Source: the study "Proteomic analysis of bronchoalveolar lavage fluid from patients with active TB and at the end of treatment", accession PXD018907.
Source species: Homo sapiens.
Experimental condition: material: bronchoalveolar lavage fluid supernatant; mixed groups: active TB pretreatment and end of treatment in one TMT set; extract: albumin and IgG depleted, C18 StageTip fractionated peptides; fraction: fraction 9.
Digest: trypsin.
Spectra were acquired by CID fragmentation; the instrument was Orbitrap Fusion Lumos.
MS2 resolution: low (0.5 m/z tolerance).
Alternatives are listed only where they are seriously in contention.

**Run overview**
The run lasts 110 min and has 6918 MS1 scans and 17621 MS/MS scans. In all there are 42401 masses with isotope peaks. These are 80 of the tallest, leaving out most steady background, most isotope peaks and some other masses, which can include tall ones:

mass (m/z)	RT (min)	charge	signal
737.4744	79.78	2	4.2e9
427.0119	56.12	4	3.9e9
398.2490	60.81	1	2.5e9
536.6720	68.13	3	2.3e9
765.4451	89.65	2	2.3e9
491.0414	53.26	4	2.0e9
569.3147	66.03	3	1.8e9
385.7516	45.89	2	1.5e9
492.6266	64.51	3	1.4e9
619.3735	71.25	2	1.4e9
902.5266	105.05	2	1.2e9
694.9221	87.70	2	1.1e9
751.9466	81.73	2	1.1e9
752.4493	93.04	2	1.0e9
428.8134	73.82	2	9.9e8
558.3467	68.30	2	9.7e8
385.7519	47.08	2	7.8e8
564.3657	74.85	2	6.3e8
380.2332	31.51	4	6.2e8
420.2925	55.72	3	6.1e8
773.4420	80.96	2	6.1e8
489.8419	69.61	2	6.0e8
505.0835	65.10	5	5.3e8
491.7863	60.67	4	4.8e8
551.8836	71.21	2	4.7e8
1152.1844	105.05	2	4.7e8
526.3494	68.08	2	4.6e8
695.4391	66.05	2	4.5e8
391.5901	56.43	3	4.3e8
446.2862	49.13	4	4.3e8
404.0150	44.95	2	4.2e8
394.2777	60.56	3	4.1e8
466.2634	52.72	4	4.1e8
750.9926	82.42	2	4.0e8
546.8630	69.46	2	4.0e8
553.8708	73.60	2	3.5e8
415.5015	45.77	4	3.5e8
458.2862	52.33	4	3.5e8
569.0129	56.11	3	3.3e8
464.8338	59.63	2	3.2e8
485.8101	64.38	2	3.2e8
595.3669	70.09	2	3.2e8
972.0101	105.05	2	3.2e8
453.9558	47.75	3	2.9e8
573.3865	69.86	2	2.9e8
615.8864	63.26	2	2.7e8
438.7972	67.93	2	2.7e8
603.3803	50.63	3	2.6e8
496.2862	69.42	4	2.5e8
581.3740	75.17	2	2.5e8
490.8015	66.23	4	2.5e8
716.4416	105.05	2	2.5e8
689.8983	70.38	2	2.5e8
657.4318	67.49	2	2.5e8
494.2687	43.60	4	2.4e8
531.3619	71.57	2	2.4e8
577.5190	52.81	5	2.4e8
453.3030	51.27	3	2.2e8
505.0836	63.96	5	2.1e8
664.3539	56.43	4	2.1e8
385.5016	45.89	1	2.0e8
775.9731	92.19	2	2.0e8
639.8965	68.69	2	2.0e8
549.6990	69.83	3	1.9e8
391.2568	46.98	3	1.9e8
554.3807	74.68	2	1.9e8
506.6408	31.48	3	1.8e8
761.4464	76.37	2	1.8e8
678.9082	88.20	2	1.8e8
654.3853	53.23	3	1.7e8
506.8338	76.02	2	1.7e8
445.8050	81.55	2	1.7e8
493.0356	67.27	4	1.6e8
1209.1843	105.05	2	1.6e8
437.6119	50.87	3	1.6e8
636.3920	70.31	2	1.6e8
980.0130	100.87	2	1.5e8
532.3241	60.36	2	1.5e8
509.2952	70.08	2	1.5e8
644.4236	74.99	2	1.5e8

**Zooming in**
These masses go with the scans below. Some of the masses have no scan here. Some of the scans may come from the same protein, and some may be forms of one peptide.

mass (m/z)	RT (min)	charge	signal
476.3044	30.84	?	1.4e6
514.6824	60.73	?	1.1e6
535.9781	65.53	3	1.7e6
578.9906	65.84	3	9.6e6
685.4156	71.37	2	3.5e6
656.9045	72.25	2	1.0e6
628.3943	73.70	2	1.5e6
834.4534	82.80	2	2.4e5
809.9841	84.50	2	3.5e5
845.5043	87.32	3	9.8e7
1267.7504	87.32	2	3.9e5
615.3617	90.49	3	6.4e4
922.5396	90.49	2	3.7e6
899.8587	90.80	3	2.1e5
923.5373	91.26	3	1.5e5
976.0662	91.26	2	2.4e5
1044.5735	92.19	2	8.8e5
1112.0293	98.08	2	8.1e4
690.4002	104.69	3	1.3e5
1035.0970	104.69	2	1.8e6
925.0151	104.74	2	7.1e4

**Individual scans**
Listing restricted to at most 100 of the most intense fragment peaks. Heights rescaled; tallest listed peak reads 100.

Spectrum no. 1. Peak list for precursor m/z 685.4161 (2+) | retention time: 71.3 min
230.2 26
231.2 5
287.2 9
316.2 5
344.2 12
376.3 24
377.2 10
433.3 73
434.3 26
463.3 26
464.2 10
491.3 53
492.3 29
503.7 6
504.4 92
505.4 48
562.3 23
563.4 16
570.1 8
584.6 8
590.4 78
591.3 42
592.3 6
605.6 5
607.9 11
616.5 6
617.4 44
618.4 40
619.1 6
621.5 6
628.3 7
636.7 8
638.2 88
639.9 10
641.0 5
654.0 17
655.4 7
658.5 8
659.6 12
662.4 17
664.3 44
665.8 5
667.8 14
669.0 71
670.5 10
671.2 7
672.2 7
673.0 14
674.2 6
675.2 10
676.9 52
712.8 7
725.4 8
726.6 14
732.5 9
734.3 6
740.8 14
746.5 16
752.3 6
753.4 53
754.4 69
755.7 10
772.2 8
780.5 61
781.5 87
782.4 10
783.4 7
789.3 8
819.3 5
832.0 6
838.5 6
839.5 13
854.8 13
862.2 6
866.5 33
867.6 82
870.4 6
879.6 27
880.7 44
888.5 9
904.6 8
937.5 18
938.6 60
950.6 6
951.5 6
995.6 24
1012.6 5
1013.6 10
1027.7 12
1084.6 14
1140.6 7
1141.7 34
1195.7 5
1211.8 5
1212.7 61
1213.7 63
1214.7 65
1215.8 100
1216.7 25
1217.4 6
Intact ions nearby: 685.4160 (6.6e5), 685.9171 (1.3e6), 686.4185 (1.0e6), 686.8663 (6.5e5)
Ranking:
* [TMT6plex]-GGFVYIAGK[TMT6plex], probability 0.99
Source protein: Serotransferrin (TF, P02787)
Marked peaks: 287.2 b1+; 316.2 a2+; 344.2 b2+; 376.3 y1+; 433.3 y2+; 434.3 y2+ isotope; 463.3 a3+; 491.3 b3+; 504.4 y3+; 562.3 a4+; 590.4 b4+; 617.4 y4+; 725.4 a5+; 753.4 b5+; 780.5 y5+; 838.5 a6+; 866.5 b6+; 879.6 y6+; 937.5 b7+

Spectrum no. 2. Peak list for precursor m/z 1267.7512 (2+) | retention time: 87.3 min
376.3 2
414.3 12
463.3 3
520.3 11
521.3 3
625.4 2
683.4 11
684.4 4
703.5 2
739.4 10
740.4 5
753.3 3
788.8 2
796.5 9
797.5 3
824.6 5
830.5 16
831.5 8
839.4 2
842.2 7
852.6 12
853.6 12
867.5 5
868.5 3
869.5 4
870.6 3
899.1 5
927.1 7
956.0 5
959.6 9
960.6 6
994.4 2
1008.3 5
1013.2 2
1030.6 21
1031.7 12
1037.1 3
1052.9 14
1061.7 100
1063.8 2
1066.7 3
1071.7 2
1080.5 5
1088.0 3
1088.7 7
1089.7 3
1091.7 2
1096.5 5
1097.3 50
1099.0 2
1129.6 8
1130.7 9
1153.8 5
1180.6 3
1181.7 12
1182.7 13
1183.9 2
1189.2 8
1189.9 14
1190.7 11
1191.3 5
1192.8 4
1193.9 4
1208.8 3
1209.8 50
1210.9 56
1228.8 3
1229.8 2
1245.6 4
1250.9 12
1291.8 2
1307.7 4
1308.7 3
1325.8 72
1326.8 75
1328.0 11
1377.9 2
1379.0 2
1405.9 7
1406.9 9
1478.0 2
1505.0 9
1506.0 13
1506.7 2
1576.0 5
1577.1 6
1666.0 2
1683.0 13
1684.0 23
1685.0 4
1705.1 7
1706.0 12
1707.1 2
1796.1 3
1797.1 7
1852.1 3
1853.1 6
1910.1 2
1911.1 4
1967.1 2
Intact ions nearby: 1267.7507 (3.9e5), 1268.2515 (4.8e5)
Ranking:
* [TMT6plex]-LAPNNLK[TMT6plex]PVVAEFYGSK[TMT6plex], probability 0.99
Source protein: Serotransferrin (TF, P02787)
Marked peaks: 376.3 y1+; 414.3 b2+; 463.3 y2+; 520.3 y3+; 521.3 y3+ isotope; 625.4 b4+; 683.4 y4+; 684.4 y4+ isotope; 739.4 b5+; 740.4 b5+ isotope; 824.6 a6+; 830.5 y5+; 831.5 y5+ isotope; 842.2 y11++; 852.6 b6+; 959.6 y6+; 960.6 y6+ isotope; 1030.6 y7+; 1031.7 y7+ isotope; 1129.6 y8+; 1181.7 a7+; 1192.8 b7-NH3+; 1193.9 b7-NH3+ isotope; 1209.8 b7+; 1228.8 y9+; 1229.8 y9+ isotope; 1307.7 y10-H2O+; 1325.8 y10+; 1326.8 y10+ isotope; 1377.9 a9+; 1405.9 b9+; 1505.0 b10+; 1576.0 b11+; 1577.1 b11+ isotope; 1666.0 y11-NH3+; 1683.0 y11+; 1705.1 b12+; 1796.1 y12+; 1852.1 b13+; 1910.1 y13+

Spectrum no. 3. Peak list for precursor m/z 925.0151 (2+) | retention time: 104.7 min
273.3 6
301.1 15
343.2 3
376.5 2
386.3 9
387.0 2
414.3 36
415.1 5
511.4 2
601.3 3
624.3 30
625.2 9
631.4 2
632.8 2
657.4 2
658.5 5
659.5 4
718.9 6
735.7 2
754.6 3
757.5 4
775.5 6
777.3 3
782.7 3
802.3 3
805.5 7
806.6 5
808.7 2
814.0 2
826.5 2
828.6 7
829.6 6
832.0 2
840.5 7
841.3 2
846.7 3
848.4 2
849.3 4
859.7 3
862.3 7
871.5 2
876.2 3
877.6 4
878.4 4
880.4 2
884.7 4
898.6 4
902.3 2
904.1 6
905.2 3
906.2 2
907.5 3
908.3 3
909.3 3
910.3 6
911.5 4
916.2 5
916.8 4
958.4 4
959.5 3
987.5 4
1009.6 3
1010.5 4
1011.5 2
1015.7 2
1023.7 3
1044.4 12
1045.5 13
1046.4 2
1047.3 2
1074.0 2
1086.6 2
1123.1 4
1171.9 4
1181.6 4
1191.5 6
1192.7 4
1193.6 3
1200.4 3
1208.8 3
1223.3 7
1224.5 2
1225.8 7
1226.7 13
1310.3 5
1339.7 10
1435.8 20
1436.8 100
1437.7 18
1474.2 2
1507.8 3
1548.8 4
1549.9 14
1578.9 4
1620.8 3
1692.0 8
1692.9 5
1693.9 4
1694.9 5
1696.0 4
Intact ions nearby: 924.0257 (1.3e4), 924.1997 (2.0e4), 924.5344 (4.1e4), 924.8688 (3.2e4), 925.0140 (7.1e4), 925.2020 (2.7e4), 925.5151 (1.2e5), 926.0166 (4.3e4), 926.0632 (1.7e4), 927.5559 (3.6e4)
Ranking:
* [TMT6plex]-ALPFFGFSEPLAAPR, probability 0.99
Source protein: Ubiquitin-like modifier-activating enzyme 1 (UBA1, P22314)
Marked peaks: 273.3 a1+; 301.1 b1+; 343.2 y3+; 386.3 a2+; 414.3 b2+ or y4+; 511.4 b3+; 624.3 y6+; 625.2 y6+ isotope; 658.5 b4+; 805.5 b5+; 840.5 y8+; 987.5 y9+; 1009.6 b7+; 1044.4 y10+; 1225.8 b9+; 1435.8 y13+ or b11+; 1548.8 y14+; 1549.9 a13+

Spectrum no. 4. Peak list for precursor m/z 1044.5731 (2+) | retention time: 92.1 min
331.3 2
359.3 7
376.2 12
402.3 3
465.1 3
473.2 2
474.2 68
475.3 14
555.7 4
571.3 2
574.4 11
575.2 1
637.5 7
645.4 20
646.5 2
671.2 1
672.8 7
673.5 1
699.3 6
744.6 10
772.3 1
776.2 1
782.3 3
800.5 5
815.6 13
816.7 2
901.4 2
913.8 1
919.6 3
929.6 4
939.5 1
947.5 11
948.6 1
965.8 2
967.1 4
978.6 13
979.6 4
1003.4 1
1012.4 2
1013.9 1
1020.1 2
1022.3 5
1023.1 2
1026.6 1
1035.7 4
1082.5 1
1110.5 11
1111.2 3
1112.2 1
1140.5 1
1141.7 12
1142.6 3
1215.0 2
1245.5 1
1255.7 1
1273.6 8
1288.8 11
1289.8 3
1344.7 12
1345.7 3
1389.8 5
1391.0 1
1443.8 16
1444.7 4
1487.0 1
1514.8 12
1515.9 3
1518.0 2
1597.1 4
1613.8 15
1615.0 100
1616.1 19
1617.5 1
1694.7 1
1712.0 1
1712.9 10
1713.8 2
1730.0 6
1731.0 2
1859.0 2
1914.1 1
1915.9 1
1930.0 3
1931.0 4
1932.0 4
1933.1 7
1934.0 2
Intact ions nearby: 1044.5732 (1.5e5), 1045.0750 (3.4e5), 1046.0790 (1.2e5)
Ranking:
* [TMT6plex]-EDPQTFYYAVAVVK[TMT6plex], probability 0.99
Source protein: Serotransferrin (TF, P02787)
Marked peaks: 331.3 a1+; 376.2 y1+; 474.2 b2+; 571.3 b3+; 574.4 y3+; 575.2 y3+ isotope; 645.4 y4+; 646.5 y4+ isotope; 699.3 b4+; 744.6 y5+; 782.3 b5-H2O+; 800.5 b5+; 815.6 y6+; 816.7 y6+ isotope; 919.6 a6+; 929.6 b6-H2O+; 947.5 b6+; 948.6 b6+ isotope; 978.6 y7+; 979.6 y7+ isotope; 1035.7 precursor-H2O++; 1110.5 b7+; 1141.7 y8+; 1142.6 y8+ isotope; 1273.6 b8+; 1288.8 y9+; 1289.8 y9+ isotope; 1344.7 b9+; 1345.7 b9+ isotope; 1389.8 y10+; 1443.8 b10+; 1444.7 b10+ isotope; 1514.8 b11+; 1515.9 b11+ isotope; 1518.0 y11+; 1613.8 b12+; 1615.0 y12+; 1616.1 y12+ isotope; 1712.9 b13+; 1713.8 b13+ isotope; 1730.0 y13+; 1731.0 y13+ isotope

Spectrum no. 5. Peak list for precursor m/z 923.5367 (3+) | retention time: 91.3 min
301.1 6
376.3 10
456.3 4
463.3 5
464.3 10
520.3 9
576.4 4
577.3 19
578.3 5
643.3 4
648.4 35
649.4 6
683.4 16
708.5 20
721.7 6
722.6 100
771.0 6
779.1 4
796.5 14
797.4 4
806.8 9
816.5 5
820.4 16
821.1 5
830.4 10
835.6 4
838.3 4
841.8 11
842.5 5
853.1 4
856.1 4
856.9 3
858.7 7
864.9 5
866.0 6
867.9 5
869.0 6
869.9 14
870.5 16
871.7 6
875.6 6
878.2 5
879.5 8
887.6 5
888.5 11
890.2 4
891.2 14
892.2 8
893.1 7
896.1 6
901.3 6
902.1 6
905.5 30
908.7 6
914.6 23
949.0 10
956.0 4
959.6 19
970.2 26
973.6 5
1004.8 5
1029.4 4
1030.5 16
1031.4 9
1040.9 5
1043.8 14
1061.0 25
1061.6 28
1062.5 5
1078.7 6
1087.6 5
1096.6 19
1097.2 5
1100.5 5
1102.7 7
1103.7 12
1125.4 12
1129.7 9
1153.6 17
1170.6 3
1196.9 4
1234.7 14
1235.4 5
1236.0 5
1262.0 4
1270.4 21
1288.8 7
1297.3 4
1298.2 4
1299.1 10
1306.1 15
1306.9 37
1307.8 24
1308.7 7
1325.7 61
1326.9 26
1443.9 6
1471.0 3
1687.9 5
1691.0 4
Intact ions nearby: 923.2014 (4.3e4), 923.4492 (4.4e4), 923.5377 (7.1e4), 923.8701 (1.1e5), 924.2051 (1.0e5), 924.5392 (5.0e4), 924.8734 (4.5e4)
Against scan 2, this peptide measures about 234.10 Da heavier. Shared peaks include that scan's y3+, y4+, y5+, y6+, y7+, y8+, y10+ and y11++. Moved by the same mass: that scan's b2+ to 648.4 (b4+ here), b5+ to 973.6 (b7+ here), b7+ to 1443.9 (b9+ here).
Ranking:
* [TMT6plex]-AYLAPNNLK[TMT6plex]PVVAEFYGSK[TMT6plex], probability 0.99
Source protein: Serotransferrin (TF, P02787)
Marked peaks: 301.1 b1+; 376.3 y1+; 463.3 y2+; 464.3 b2+; 520.3 y3+; 577.3 b3+; 578.3 b3+ isotope; 648.4 b4+; 649.4 b4+ isotope; 683.4 y4+; 722.6 b9++; 771.0 b10++; 820.4 b11++; 830.4 y5+; 841.8 y11++; 870.5 b12++; 905.5 b13++; 959.6 y6+; 970.2 b14++; 973.6 b7+; 1030.5 y7+; 1031.4 y7+ isotope; 1043.8 b15++; 1061.0 y15++; 1096.6 y16++; 1125.4 b16++; 1129.7 y8+; 1153.6 b17++ or y17++; 1234.7 y18++; 1325.7 y10+; 1326.9 y10+ isotope; 1443.9 b9+

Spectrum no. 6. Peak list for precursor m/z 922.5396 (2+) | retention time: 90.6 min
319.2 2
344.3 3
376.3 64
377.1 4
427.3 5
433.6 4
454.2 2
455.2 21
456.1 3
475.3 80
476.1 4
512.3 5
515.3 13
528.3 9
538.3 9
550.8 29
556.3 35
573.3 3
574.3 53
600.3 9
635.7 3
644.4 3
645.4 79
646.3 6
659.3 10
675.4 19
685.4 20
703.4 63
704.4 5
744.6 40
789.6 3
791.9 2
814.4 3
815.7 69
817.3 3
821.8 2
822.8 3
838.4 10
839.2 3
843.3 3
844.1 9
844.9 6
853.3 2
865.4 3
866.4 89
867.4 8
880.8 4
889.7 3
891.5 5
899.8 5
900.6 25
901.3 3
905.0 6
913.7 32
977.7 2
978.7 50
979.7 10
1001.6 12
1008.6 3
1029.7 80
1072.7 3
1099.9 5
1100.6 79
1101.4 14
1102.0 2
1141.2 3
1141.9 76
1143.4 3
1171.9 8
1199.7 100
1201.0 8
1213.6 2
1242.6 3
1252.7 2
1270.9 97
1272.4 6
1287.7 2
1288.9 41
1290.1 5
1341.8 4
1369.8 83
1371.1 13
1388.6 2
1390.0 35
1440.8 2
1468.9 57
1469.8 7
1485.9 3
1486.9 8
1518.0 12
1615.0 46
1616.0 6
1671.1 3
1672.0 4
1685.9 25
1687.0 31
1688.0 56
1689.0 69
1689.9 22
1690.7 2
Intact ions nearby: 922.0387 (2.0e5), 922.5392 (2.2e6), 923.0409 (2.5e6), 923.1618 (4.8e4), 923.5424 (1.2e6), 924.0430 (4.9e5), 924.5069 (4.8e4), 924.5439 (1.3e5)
Compared with scan 4, this peptide measures about 244.07 Da lighter. Recurring here: that scan's y4+, y5+, y6+, y7+, y8+, y9+, y10+ and y11+. Moved by the same mass: scan 4's b4+ to 455.2 (b2+ here), b5+ to 556.3 (b3+ here), b6+ to 703.4 (b4+ here), b7+ to 866.4 (b5+ here), b8+ to 1029.7 (b6+ here).
Ranking:
* [TMT6plex]-PQTFYYAVAVVK[TMT6plex], probability 0.99
Source protein: Serotransferrin (TF, P02787)
Marked peaks: 376.3 y1+; 377.1 y1+ isotope; 427.3 a2+; 455.2 b2+; 456.1 b2+ isotope; 475.3 y2+; 528.3 a3+; 538.3 b3-H2O+; 556.3 b3+; 574.3 y3+; 645.4 y4+; 646.3 y4+ isotope; 675.4 a4+; 685.4 b4-H2O+; 703.4 b4+; 704.4 b4+ isotope; 744.6 y5+; 815.7 y6+; 838.4 a5+; 866.4 b5+; 867.4 b5+ isotope; 913.7 precursor-H2O++; 978.7 y7+; 979.7 y7+ isotope; 1001.6 a6+; 1029.7 b6+; 1100.6 b7+; 1101.4 b7+ isotope; 1141.9 y8+; 1199.7 b8+; 1252.7 b9-H2O+; 1270.9 b9+; 1288.9 y9+; 1341.8 a10+; 1369.8 b10+; 1390.0 y10+; 1468.9 b11+; 1469.8 b11+ isotope; 1518.0 y11+

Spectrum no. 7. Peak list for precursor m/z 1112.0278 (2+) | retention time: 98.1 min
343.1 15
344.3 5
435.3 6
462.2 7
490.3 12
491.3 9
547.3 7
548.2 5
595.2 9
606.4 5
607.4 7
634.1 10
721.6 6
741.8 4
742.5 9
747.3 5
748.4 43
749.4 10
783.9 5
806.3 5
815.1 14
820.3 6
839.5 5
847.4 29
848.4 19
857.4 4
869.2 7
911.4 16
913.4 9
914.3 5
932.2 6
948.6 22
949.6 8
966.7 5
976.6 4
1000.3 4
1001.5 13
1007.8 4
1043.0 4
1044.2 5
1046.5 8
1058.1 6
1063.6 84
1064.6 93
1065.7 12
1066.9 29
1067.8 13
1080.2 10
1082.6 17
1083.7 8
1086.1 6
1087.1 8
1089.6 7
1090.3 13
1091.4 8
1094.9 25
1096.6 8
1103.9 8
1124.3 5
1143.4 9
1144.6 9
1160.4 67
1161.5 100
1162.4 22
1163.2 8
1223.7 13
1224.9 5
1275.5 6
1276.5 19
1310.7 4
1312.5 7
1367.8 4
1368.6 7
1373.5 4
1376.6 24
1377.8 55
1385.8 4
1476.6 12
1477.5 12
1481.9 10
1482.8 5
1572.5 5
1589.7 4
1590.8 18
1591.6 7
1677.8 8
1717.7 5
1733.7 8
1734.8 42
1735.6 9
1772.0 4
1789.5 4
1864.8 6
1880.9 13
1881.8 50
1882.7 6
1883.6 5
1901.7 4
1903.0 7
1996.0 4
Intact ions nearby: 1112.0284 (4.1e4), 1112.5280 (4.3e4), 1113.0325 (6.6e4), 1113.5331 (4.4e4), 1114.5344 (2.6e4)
Ranking:
* [TMT6plex]-LFGSNVTDC[Carbamidomethyl]SGNFC[Carbamidomethyl]LFR, probability 0.99
Source protein: Serotransferrin (TF, P02787)
Marked peaks: 343.1 b1+; 435.3 y3+; 462.2 a2+; 490.3 b2+; 547.3 b3+; 595.2 y4+; 606.4 a4+; 742.5 y5+; 748.4 b5+; 749.4 b5+ isotope; 847.4 b6+; 848.4 b6+ isotope; 913.4 y7+; 914.3 y7+ isotope; 948.6 b7+; 949.6 b7+ isotope; 1046.5 b8-NH3+; 1063.6 b8+; 1103.9 precursor-NH3++; 1143.4 y9-NH3+; 1160.4 y9+; 1223.7 b9+; 1224.9 b9+ isotope; 1275.5 y10+; 1310.7 b10+; 1376.6 y11+; 1572.5 y13-NH3+; 1589.7 y13+; 1733.7 y15+; 1880.9 y16+; 1901.7 b15+

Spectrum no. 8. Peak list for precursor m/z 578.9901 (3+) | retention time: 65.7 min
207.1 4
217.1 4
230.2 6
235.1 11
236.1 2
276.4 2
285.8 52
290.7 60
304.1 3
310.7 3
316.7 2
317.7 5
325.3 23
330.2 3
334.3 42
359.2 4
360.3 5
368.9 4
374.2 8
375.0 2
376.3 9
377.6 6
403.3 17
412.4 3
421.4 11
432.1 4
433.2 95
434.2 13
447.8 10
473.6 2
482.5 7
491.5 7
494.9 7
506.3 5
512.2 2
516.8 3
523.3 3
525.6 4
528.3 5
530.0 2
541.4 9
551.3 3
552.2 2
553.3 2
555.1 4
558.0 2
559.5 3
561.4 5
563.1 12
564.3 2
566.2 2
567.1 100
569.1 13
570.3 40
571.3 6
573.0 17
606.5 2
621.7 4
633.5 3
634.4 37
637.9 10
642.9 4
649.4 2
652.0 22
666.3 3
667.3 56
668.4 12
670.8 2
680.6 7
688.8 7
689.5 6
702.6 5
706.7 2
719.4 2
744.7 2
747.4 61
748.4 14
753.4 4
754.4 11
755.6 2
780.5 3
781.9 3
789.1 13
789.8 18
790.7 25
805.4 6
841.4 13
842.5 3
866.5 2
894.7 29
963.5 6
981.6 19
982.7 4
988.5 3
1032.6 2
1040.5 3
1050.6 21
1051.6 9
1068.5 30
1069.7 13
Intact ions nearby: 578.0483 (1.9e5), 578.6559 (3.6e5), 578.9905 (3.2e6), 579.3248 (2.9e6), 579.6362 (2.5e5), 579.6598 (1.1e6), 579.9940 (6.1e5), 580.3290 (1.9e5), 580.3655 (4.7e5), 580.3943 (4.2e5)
Ranking:
* [TMT6plex]-EFQLFSSPHGK[TMT6plex], probability 0.99
Source protein: Serotransferrin (TF, P02787)
Marked peaks: 285.8 y3++; 334.3 y4++; 374.2 b4++; 376.3 y1+; 377.6 y5++; 421.4 y6++; 433.2 y2+; 434.2 y2+ isotope; 447.8 b5++; 494.9 y7++; 506.3 b2+; 551.3 y8++; 570.3 y3+; 571.3 y3+ isotope; 573.0 precursor-H2O+++; 634.4 b3+; 649.4 y4-H2O+; 652.0 b9++; 667.3 y4+; 668.4 y4+ isotope; 688.8 y10++; 747.4 b4+; 748.4 b4+ isotope; 754.4 y5+; 755.6 y5+ isotope; 841.4 y6+; 842.5 y6+ isotope; 981.6 b6+; 982.7 b6+ isotope; 988.5 y7+; 1068.5 b7+; 1069.7 b7+ isotope

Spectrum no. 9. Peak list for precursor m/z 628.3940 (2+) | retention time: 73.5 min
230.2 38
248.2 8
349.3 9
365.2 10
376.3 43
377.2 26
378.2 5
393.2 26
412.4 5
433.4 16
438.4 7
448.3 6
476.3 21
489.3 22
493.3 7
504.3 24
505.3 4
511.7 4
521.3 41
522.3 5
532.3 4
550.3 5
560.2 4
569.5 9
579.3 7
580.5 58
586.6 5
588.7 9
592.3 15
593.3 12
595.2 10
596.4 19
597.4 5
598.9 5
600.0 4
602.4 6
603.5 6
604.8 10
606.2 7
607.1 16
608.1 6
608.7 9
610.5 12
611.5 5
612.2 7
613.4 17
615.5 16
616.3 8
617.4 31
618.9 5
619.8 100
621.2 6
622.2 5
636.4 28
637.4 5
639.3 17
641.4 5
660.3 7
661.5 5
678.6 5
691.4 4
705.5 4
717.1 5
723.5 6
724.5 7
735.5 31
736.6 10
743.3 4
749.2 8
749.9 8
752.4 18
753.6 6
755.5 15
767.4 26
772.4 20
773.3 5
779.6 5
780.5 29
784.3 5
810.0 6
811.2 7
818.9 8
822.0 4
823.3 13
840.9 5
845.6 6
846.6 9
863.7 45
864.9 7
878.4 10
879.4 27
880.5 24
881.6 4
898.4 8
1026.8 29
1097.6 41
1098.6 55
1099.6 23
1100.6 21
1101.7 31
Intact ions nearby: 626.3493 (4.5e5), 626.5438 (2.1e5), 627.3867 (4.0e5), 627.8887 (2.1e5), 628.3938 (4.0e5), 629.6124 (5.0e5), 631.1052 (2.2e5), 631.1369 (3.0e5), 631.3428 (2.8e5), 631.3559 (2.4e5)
Against scan 1, the neutral mass is about 114.04 Da lighter. Recurring here: that scan's y1+, y2+, y3+, y4+, y5+ and y6+. Moved by the same mass: that scan's b3+ to 377.2 (b1+ here), b4+ to 476.3 (b2+ here), b5+ to 639.3 (b3+ here), b6+ to 752.4 (b4+ here), b7+ to 823.3 (b5+ here).
Ranking:
* [TMT6plex]-FVYIAGK[TMT6plex], probability 0.99
Source protein: Serotransferrin (TF, P02787)
Marked peaks: 349.3 a1+; 376.3 y1+; 377.2 b1+; 378.2 b1+ isotope; 433.4 y2+; 448.3 a2+; 476.3 b2+; 504.3 y3+; 505.3 y3+ isotope; 617.4 y4+; 619.8 precursor-H2O++; 639.3 b3+; 724.5 a4+; 752.4 b4+; 753.6 b4+ isotope; 780.5 y5+; 823.3 b5+; 879.4 y6+

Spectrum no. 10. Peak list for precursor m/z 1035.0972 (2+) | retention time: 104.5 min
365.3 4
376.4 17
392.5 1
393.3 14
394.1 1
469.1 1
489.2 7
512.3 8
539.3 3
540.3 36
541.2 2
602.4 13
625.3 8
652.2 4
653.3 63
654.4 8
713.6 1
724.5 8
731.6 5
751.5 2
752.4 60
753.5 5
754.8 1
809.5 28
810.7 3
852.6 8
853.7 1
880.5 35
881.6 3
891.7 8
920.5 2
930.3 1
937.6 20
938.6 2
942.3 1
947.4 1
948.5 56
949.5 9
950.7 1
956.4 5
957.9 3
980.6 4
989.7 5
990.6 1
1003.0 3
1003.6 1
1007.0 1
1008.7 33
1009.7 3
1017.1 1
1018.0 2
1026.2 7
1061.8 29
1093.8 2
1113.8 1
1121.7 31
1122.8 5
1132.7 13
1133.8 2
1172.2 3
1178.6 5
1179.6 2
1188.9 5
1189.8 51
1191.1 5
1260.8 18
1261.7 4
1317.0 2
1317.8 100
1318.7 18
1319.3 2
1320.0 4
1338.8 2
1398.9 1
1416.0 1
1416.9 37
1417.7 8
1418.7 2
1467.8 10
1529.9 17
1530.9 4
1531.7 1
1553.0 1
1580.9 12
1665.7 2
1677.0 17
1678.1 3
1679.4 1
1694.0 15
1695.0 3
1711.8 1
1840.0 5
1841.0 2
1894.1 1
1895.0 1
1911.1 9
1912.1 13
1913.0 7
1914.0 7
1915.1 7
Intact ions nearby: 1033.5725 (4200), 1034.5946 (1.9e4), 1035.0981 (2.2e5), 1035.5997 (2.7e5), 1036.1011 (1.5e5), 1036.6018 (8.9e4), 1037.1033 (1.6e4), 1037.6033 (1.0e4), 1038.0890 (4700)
Ranking:
* [TMT6plex]-YFLVGAGAIGC[Carbamidomethyl]ELLK[TMT6plex], probability 0.99
Source protein: Ubiquitin-like modifier-activating enzyme 1 (UBA1, P22314)
Marked peaks: 365.3 a1+; 376.4 y1+; 393.3 b1+; 512.3 a2+; 540.3 b2+; 541.2 b2+ isotope; 602.4 y3+; 625.3 a3+; 653.3 b3+; 654.4 b3+ isotope; 724.5 a4+; 731.6 y4+; 752.4 b4+; 753.5 b4+ isotope; 809.5 b5+; 810.7 b5+ isotope; 852.6 a6+; 880.5 b6+; 881.6 b6+ isotope; 891.7 y5+; 937.6 b7+; 938.6 b7+ isotope; 948.5 y6+; 949.5 y6+ isotope; 980.6 a8+; 1008.7 b8+; 1009.7 b8+ isotope; 1026.2 precursor-H2O++; 1061.8 y7+; 1121.7 b9+; 1122.8 b9+ isotope; 1132.7 y8+; 1133.8 y8+ isotope; 1178.6 b10+; 1179.6 b10+ isotope; 1189.8 y9+; 1260.8 y10+; 1261.7 y10+ isotope; 1317.8 y11+; 1318.7 y11+ isotope; 1338.8 b11+; 1416.9 y12+; 1417.7 y12+ isotope; 1467.8 b12+; 1529.9 y13+; 1530.9 y13+ isotope; 1580.9 b13+; 1677.0 y14+; 1678.1 y14+ isotope; 1694.0 b14+; 1695.0 b14+ isotope

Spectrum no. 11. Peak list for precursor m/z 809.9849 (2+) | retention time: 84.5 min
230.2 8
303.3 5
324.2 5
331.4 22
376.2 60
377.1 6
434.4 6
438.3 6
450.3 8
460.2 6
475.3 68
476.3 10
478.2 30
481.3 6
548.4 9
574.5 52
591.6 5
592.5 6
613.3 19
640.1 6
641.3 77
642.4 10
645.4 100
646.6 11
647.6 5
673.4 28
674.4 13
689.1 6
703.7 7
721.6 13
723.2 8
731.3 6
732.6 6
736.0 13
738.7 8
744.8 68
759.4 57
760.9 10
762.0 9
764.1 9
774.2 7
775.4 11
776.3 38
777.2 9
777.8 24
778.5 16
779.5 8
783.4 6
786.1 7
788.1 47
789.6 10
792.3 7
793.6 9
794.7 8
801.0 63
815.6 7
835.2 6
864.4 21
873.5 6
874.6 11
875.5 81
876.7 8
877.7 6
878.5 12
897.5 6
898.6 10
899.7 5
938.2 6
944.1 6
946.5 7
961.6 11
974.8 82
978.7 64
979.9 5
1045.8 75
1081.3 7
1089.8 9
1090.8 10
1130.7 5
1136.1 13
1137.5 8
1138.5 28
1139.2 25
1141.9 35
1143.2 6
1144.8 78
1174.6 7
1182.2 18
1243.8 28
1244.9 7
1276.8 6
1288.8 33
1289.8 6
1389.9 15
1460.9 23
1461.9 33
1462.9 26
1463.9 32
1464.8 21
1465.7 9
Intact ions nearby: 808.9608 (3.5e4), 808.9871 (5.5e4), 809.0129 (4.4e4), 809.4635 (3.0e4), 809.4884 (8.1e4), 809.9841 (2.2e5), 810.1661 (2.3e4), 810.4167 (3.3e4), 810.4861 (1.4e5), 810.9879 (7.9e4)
Compared with scan 6, the neutral mass is about 225.11 Da lighter. The peaks in common include that scan's y2+, y3+, y4+, y5+, y6+, y7+, y8+ and y9+. Shifted by that mass: that scan's b3+ to 331.4 (b1+ here), b4+ to 478.2 (b2+ here), b5+ to 641.3 (b3+ here), b7+ to 875.5 (b5+ here), b8+ to 974.8 (b6+ here).
Ranking:
* [TMT6plex]-TFYYAVAVVK[TMT6plex], probability 0.99
Source protein: Serotransferrin (TF, P02787)
Marked peaks: 303.3 a1+; 331.4 b1+; 376.2 y1+; 377.1 y1+ isotope; 450.3 a2+; 460.2 b2-H2O+; 475.3 y2+; 476.3 y2+ isotope; 478.2 b2+; 574.5 y3+; 613.3 a3+; 641.3 b3+; 642.4 b3+ isotope; 645.4 y4+; 646.6 y4+ isotope; 744.8 y5+; 801.0 precursor-H2O++; 815.6 y6+; 875.5 b5+; 876.7 b5+ isotope; 961.6 y7-NH3+; 974.8 b6+; 978.7 y7+; 979.9 y7+ isotope; 1045.8 b7+; 1141.9 y8+; 1144.8 b8+; 1243.8 b9+; 1244.9 b9+ isotope; 1288.8 y9+; 1289.8 y9+ isotope

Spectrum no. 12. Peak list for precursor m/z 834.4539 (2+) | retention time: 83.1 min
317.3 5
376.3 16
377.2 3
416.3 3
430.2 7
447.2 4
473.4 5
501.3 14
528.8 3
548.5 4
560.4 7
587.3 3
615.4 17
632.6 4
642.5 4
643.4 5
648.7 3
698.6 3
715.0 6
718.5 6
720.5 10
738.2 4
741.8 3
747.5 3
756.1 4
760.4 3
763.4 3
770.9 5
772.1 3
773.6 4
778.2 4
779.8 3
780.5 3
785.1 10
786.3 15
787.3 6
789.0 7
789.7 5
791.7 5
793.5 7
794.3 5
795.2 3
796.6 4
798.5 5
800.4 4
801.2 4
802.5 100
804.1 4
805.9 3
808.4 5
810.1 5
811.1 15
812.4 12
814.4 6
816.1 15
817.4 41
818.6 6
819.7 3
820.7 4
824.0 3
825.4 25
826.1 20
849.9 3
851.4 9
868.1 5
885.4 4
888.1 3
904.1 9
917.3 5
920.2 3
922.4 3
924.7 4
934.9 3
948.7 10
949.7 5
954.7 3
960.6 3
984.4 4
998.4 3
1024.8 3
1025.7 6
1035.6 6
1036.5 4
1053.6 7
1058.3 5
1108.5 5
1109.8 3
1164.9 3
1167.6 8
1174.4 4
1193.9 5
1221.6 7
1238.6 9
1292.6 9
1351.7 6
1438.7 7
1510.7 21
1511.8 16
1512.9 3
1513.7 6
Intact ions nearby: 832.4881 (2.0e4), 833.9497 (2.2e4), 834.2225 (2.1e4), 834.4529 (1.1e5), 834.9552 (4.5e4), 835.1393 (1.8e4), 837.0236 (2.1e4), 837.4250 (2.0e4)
Ranking:
* [TMT6plex]-SLANW[Oxidation]MC[Carbamidomethyl]LAK[TMT6plex], probability 0.90
* [TMT6plex]-SLANWM[Oxidation]C[Carbamidomethyl]LAK[TMT6plex], probability 0.10
Source protein: Lysozyme C (LYZ, P61626)
Marked peaks for the first candidate: 317.3 b1+; 376.3 y1+; 377.2 y1+ isotope; 473.4 a3+; 501.3 b3+; 560.4 y3+; 615.4 b4+; 720.5 y4+; 800.4 b5-NH3+; 817.4 b5+; 818.6 b5+ isotope; 825.4 precursor-H2O++; 851.4 y5+; 948.7 b6+; 949.7 b6+ isotope; 1035.6 y6-H2O+; 1053.6 y6+; 1108.5 b7+; 1167.6 y7+; 1238.6 y8+; 1292.6 b9+; 1351.7 y9+

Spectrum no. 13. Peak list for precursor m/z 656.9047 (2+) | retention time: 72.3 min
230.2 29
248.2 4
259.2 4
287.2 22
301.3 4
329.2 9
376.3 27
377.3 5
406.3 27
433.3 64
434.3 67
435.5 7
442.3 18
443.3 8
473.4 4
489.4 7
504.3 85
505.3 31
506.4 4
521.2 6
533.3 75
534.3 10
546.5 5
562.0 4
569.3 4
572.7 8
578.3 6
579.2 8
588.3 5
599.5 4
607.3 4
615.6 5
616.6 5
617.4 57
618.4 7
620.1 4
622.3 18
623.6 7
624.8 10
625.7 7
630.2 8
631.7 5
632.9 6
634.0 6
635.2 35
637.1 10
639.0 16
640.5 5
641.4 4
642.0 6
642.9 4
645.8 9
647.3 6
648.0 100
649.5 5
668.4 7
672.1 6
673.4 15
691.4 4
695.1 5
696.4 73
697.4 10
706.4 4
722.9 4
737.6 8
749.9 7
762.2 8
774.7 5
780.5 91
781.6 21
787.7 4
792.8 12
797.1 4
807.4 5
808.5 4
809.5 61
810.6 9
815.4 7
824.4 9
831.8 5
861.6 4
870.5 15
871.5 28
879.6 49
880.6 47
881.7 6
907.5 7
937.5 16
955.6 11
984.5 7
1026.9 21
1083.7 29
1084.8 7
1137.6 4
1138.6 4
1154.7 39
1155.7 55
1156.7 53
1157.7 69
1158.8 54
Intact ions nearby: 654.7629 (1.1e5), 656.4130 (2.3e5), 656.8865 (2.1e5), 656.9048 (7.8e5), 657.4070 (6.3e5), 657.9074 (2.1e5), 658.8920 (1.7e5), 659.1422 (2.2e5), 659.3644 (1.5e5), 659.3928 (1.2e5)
Against scan 9, this peptide measures about 57.02 Da heavier. Shared peaks include that scan's y1+, y2+, y3+, y4+, y5+ and y6+. Moved by the same mass: that scan's b1+ to 434.3 (b2+ here), b2+ to 533.3 (b3+ here), b3+ to 696.4 (b4+ here), b4+ to 809.5 (b5+ here).
Ranking:
* [TMT6plex]-GFVYIAGK[TMT6plex], probability 0.99
Source protein: Serotransferrin (TF, P02787)
Marked peaks: 259.2 a1+; 287.2 b1+; 376.3 y1+; 377.3 y1+ isotope; 406.3 a2+; 433.3 y2+; 434.3 b2+; 504.3 y3+; 533.3 b3+; 534.3 b3+ isotope; 617.4 y4+; 618.4 y4+ isotope; 648.0 precursor-H2O++; 668.4 a4+; 696.4 b4+; 697.4 b4+ isotope; 780.5 y5+; 781.6 y5+ isotope; 809.5 b5+; 810.6 b5+ isotope; 861.6 y6-H2O+; 879.6 y6+; 937.5 b7+

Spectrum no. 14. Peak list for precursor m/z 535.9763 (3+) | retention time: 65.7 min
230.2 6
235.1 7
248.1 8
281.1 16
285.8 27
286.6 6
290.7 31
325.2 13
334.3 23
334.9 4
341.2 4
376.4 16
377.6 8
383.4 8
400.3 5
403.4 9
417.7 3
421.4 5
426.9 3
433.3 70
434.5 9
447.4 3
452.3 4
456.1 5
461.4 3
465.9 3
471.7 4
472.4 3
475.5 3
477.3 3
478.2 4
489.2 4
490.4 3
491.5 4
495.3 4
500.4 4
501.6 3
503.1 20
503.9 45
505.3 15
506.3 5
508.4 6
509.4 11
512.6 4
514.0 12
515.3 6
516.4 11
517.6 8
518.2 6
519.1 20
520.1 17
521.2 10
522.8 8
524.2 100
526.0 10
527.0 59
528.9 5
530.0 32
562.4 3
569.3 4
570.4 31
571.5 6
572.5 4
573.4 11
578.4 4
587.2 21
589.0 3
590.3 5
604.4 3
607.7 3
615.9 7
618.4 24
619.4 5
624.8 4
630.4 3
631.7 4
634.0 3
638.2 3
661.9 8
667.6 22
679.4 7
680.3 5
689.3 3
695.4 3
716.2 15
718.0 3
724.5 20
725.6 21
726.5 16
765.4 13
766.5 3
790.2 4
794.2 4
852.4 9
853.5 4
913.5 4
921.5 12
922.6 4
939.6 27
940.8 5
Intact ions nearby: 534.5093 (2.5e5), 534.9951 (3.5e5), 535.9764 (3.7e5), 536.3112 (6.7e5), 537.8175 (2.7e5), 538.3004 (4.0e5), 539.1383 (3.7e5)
Compared with scan 8, this peptide measures about 129.04 Da lighter. Recurring here: scan 8's y1+, y2+, y3+, y3++ and y4++. Shifted by that mass, divided by the ion's charge: scan 8's b3+ to 505.3 (b2+ here), b4+ to 618.4 (b3+ here), b6+ to 852.4 (b5+ here), b7+ to 939.6 (b6+ here), b9++ to 587.2 (b8++ here).
Ranking:
* [TMT6plex]-FQLFSSPHGK[TMT6plex], probability 0.98
Source protein: Serotransferrin (TF, P02787)
Marked peaks: 285.8 y3++; 334.3 y4++; 376.4 y1+; 433.3 y2+; 434.5 y2+ isotope; 505.3 b2+; 506.3 b2+ isotope; 519.1 b7++; 530.0 precursor-H2O+++; 570.4 y3+; 571.5 y3+ isotope; 587.2 b8++; 618.4 b3+; 619.4 b3+ isotope; 765.4 b4+; 766.5 b4+ isotope; 852.4 b5+; 853.5 b5+ isotope; 921.5 b6-H2O+; 922.6 b6-H2O+ isotope; 939.6 b6+

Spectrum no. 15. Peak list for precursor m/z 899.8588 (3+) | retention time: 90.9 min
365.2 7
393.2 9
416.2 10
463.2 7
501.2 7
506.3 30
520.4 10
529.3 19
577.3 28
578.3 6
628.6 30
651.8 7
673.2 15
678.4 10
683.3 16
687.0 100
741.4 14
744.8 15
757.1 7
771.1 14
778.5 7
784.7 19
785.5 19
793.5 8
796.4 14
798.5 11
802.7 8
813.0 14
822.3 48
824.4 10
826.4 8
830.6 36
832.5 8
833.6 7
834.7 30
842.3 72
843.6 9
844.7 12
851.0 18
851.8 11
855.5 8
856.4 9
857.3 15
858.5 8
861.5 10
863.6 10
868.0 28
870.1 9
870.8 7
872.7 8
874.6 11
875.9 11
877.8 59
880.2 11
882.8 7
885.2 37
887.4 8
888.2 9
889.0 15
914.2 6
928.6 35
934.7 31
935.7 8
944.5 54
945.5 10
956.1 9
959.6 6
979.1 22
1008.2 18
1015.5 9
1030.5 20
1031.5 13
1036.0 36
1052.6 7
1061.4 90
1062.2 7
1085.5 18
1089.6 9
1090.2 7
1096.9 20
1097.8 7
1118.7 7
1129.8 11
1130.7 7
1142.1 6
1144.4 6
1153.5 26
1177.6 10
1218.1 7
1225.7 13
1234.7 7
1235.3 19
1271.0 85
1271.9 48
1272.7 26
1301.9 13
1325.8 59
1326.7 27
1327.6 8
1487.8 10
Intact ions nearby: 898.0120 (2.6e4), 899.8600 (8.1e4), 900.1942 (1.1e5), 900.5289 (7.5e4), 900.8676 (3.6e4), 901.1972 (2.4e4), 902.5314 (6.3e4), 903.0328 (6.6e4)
Relative to scan 5, the neutral mass is about 71.03 Da lighter. Recurring here: scan 5's y3+, y4+, y5+, y6+, y7+, y10+, y15++ and y16++. Moved by the same mass, divided by the ion's charge: that scan's b2+ to 393.2 (b1+ here), b3+ to 506.3 (b2+ here), b4+ to 577.3 (b3+ here), b9++ to 687.0 (b8++ here), b12++ to 834.7 (b11++ here).
Ranking:
* [TMT6plex]-YLAPNNLK[TMT6plex]PVVAEFYGSK[TMT6plex], probability 0.99
Source protein: Serotransferrin (TF, P02787)
Marked peaks: 365.2 a1+; 393.2 b1+; 463.2 y2+; 506.3 b2+; 520.4 y3+; 577.3 b3+; 578.3 b3+ isotope; 683.3 y4+; 687.0 b8++; 785.5 b10++; 830.6 y5+; 834.7 b11++; 842.3 y11++; 870.1 b12++; 934.7 b13++; 959.6 y6+; 1008.2 b14++; 1015.5 b7+; 1030.5 y7+; 1031.5 y7+ isotope; 1061.4 y15++; 1089.6 b15++; 1096.9 y16++; 1153.5 y17++; 1325.8 y10+; 1326.7 y10+ isotope

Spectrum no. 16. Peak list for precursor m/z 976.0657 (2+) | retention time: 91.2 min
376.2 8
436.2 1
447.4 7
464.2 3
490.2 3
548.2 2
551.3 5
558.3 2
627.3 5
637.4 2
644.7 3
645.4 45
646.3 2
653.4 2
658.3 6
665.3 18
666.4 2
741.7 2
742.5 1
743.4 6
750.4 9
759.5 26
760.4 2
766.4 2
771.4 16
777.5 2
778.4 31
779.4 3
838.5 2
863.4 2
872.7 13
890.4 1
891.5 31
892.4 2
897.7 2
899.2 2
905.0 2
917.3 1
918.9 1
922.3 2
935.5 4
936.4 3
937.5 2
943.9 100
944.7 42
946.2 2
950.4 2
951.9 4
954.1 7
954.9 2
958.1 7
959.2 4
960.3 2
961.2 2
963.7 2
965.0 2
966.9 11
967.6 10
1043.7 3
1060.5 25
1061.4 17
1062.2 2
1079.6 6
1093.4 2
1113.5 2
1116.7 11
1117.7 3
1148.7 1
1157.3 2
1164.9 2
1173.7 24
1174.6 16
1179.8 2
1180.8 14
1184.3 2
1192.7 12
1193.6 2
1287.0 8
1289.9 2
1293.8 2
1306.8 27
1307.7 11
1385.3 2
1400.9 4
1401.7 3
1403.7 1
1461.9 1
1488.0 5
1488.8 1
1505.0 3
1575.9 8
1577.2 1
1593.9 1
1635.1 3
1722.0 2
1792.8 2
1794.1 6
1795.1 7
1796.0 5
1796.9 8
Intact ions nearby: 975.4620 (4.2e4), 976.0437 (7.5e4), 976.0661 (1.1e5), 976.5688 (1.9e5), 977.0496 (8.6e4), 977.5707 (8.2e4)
Ranking:
* [TMT6plex]-SFSNIISTLNPTAK[TMT6plex], probability 0.99
Source protein: Glutaminyl-peptide cyclotransferase (QPCT, Q16769)
Marked peaks: 376.2 y1+; 447.4 y2+; 464.2 b2+; 551.3 b3+; 627.3 y4-H2O+; 645.4 y4+; 646.3 y4+ isotope; 665.3 b4+; 666.4 b4+ isotope; 750.4 a5+; 759.5 y5+; 778.4 b5+; 779.4 b5+ isotope; 872.7 y6+; 891.5 b6+; 892.4 b6+ isotope; 966.9 precursor-H2O++; 1043.7 y8-NH3+; 1060.5 y8+; 1061.4 y8+ isotope; 1079.6 b8+; 1173.7 y9+; 1192.7 b9+; 1193.6 b9+ isotope; 1306.8 b10+; 1307.7 b10+ isotope; 1400.9 y11+; 1401.7 y11+ isotope; 1488.0 y12+; 1488.8 y12+ isotope; 1575.9 b13+

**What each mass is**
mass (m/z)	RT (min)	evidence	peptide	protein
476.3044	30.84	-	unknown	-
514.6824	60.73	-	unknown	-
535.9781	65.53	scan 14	[TMT6plex]-FQLFSSPHGK[TMT6plex]	TF
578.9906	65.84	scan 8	[TMT6plex]-EFQLFSSPHGK[TMT6plex]	TF
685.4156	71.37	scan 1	[TMT6plex]-GGFVYIAGK[TMT6plex]	TF
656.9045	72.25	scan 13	[TMT6plex]-GFVYIAGK[TMT6plex]	TF
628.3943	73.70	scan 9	[TMT6plex]-FVYIAGK[TMT6plex]	TF
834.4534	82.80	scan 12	[TMT6plex]-SLANW[Oxidation]MC[Carbamidomethyl]LAK[TMT6plex] (site uncertain)	LYZ
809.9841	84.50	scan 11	[TMT6plex]-TFYYAVAVVK[TMT6plex]	TF
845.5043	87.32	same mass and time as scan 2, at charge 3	[TMT6plex]-LAPNNLK[TMT6plex]PVVAEFYGSK[TMT6plex]	TF
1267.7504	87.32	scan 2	[TMT6plex]-LAPNNLK[TMT6plex]PVVAEFYGSK[TMT6plex]	TF
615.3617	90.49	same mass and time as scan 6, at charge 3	[TMT6plex]-PQTFYYAVAVVK[TMT6plex]	TF
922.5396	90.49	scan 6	[TMT6plex]-PQTFYYAVAVVK[TMT6plex]	TF
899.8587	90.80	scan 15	[TMT6plex]-YLAPNNLK[TMT6plex]PVVAEFYGSK[TMT6plex]	TF
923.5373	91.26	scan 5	[TMT6plex]-AYLAPNNLK[TMT6plex]PVVAEFYGSK[TMT6plex]	TF
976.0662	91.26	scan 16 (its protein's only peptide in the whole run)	[TMT6plex]-SFSNIISTLNPTAK[TMT6plex]	QPCT (rests on one peptide)
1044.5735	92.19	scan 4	[TMT6plex]-EDPQTFYYAVAVVK[TMT6plex]	TF
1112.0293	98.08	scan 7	[TMT6plex]-LFGSNVTDC[Carbamidomethyl]SGNFC[Carbamidomethyl]LFR	TF
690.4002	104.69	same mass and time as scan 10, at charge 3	[TMT6plex]-YFLVGAGAIGC[Carbamidomethyl]ELLK[TMT6plex]	UBA1
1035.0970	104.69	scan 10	[TMT6plex]-YFLVGAGAIGC[Carbamidomethyl]ELLK[TMT6plex]	UBA1
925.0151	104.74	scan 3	[TMT6plex]-ALPFFGFSEPLAAPR	UBA1

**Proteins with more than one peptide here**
- Scans 1, 2, 4, 5, 6, 7, 8, 9, 11, 13, 14 and 15: 12 peptides of Serotransferrin (TF, P02787). These scans cover residues 89-121, 300-310, 412-420 and 626-642 of its 698 residues.
- Scans 3 and 10: 2 peptides of Ubiquitin-like modifier-activating enzyme 1 (UBA1, P22314). These scans cover residues 471-485 and 930-944 of its 1058 residues.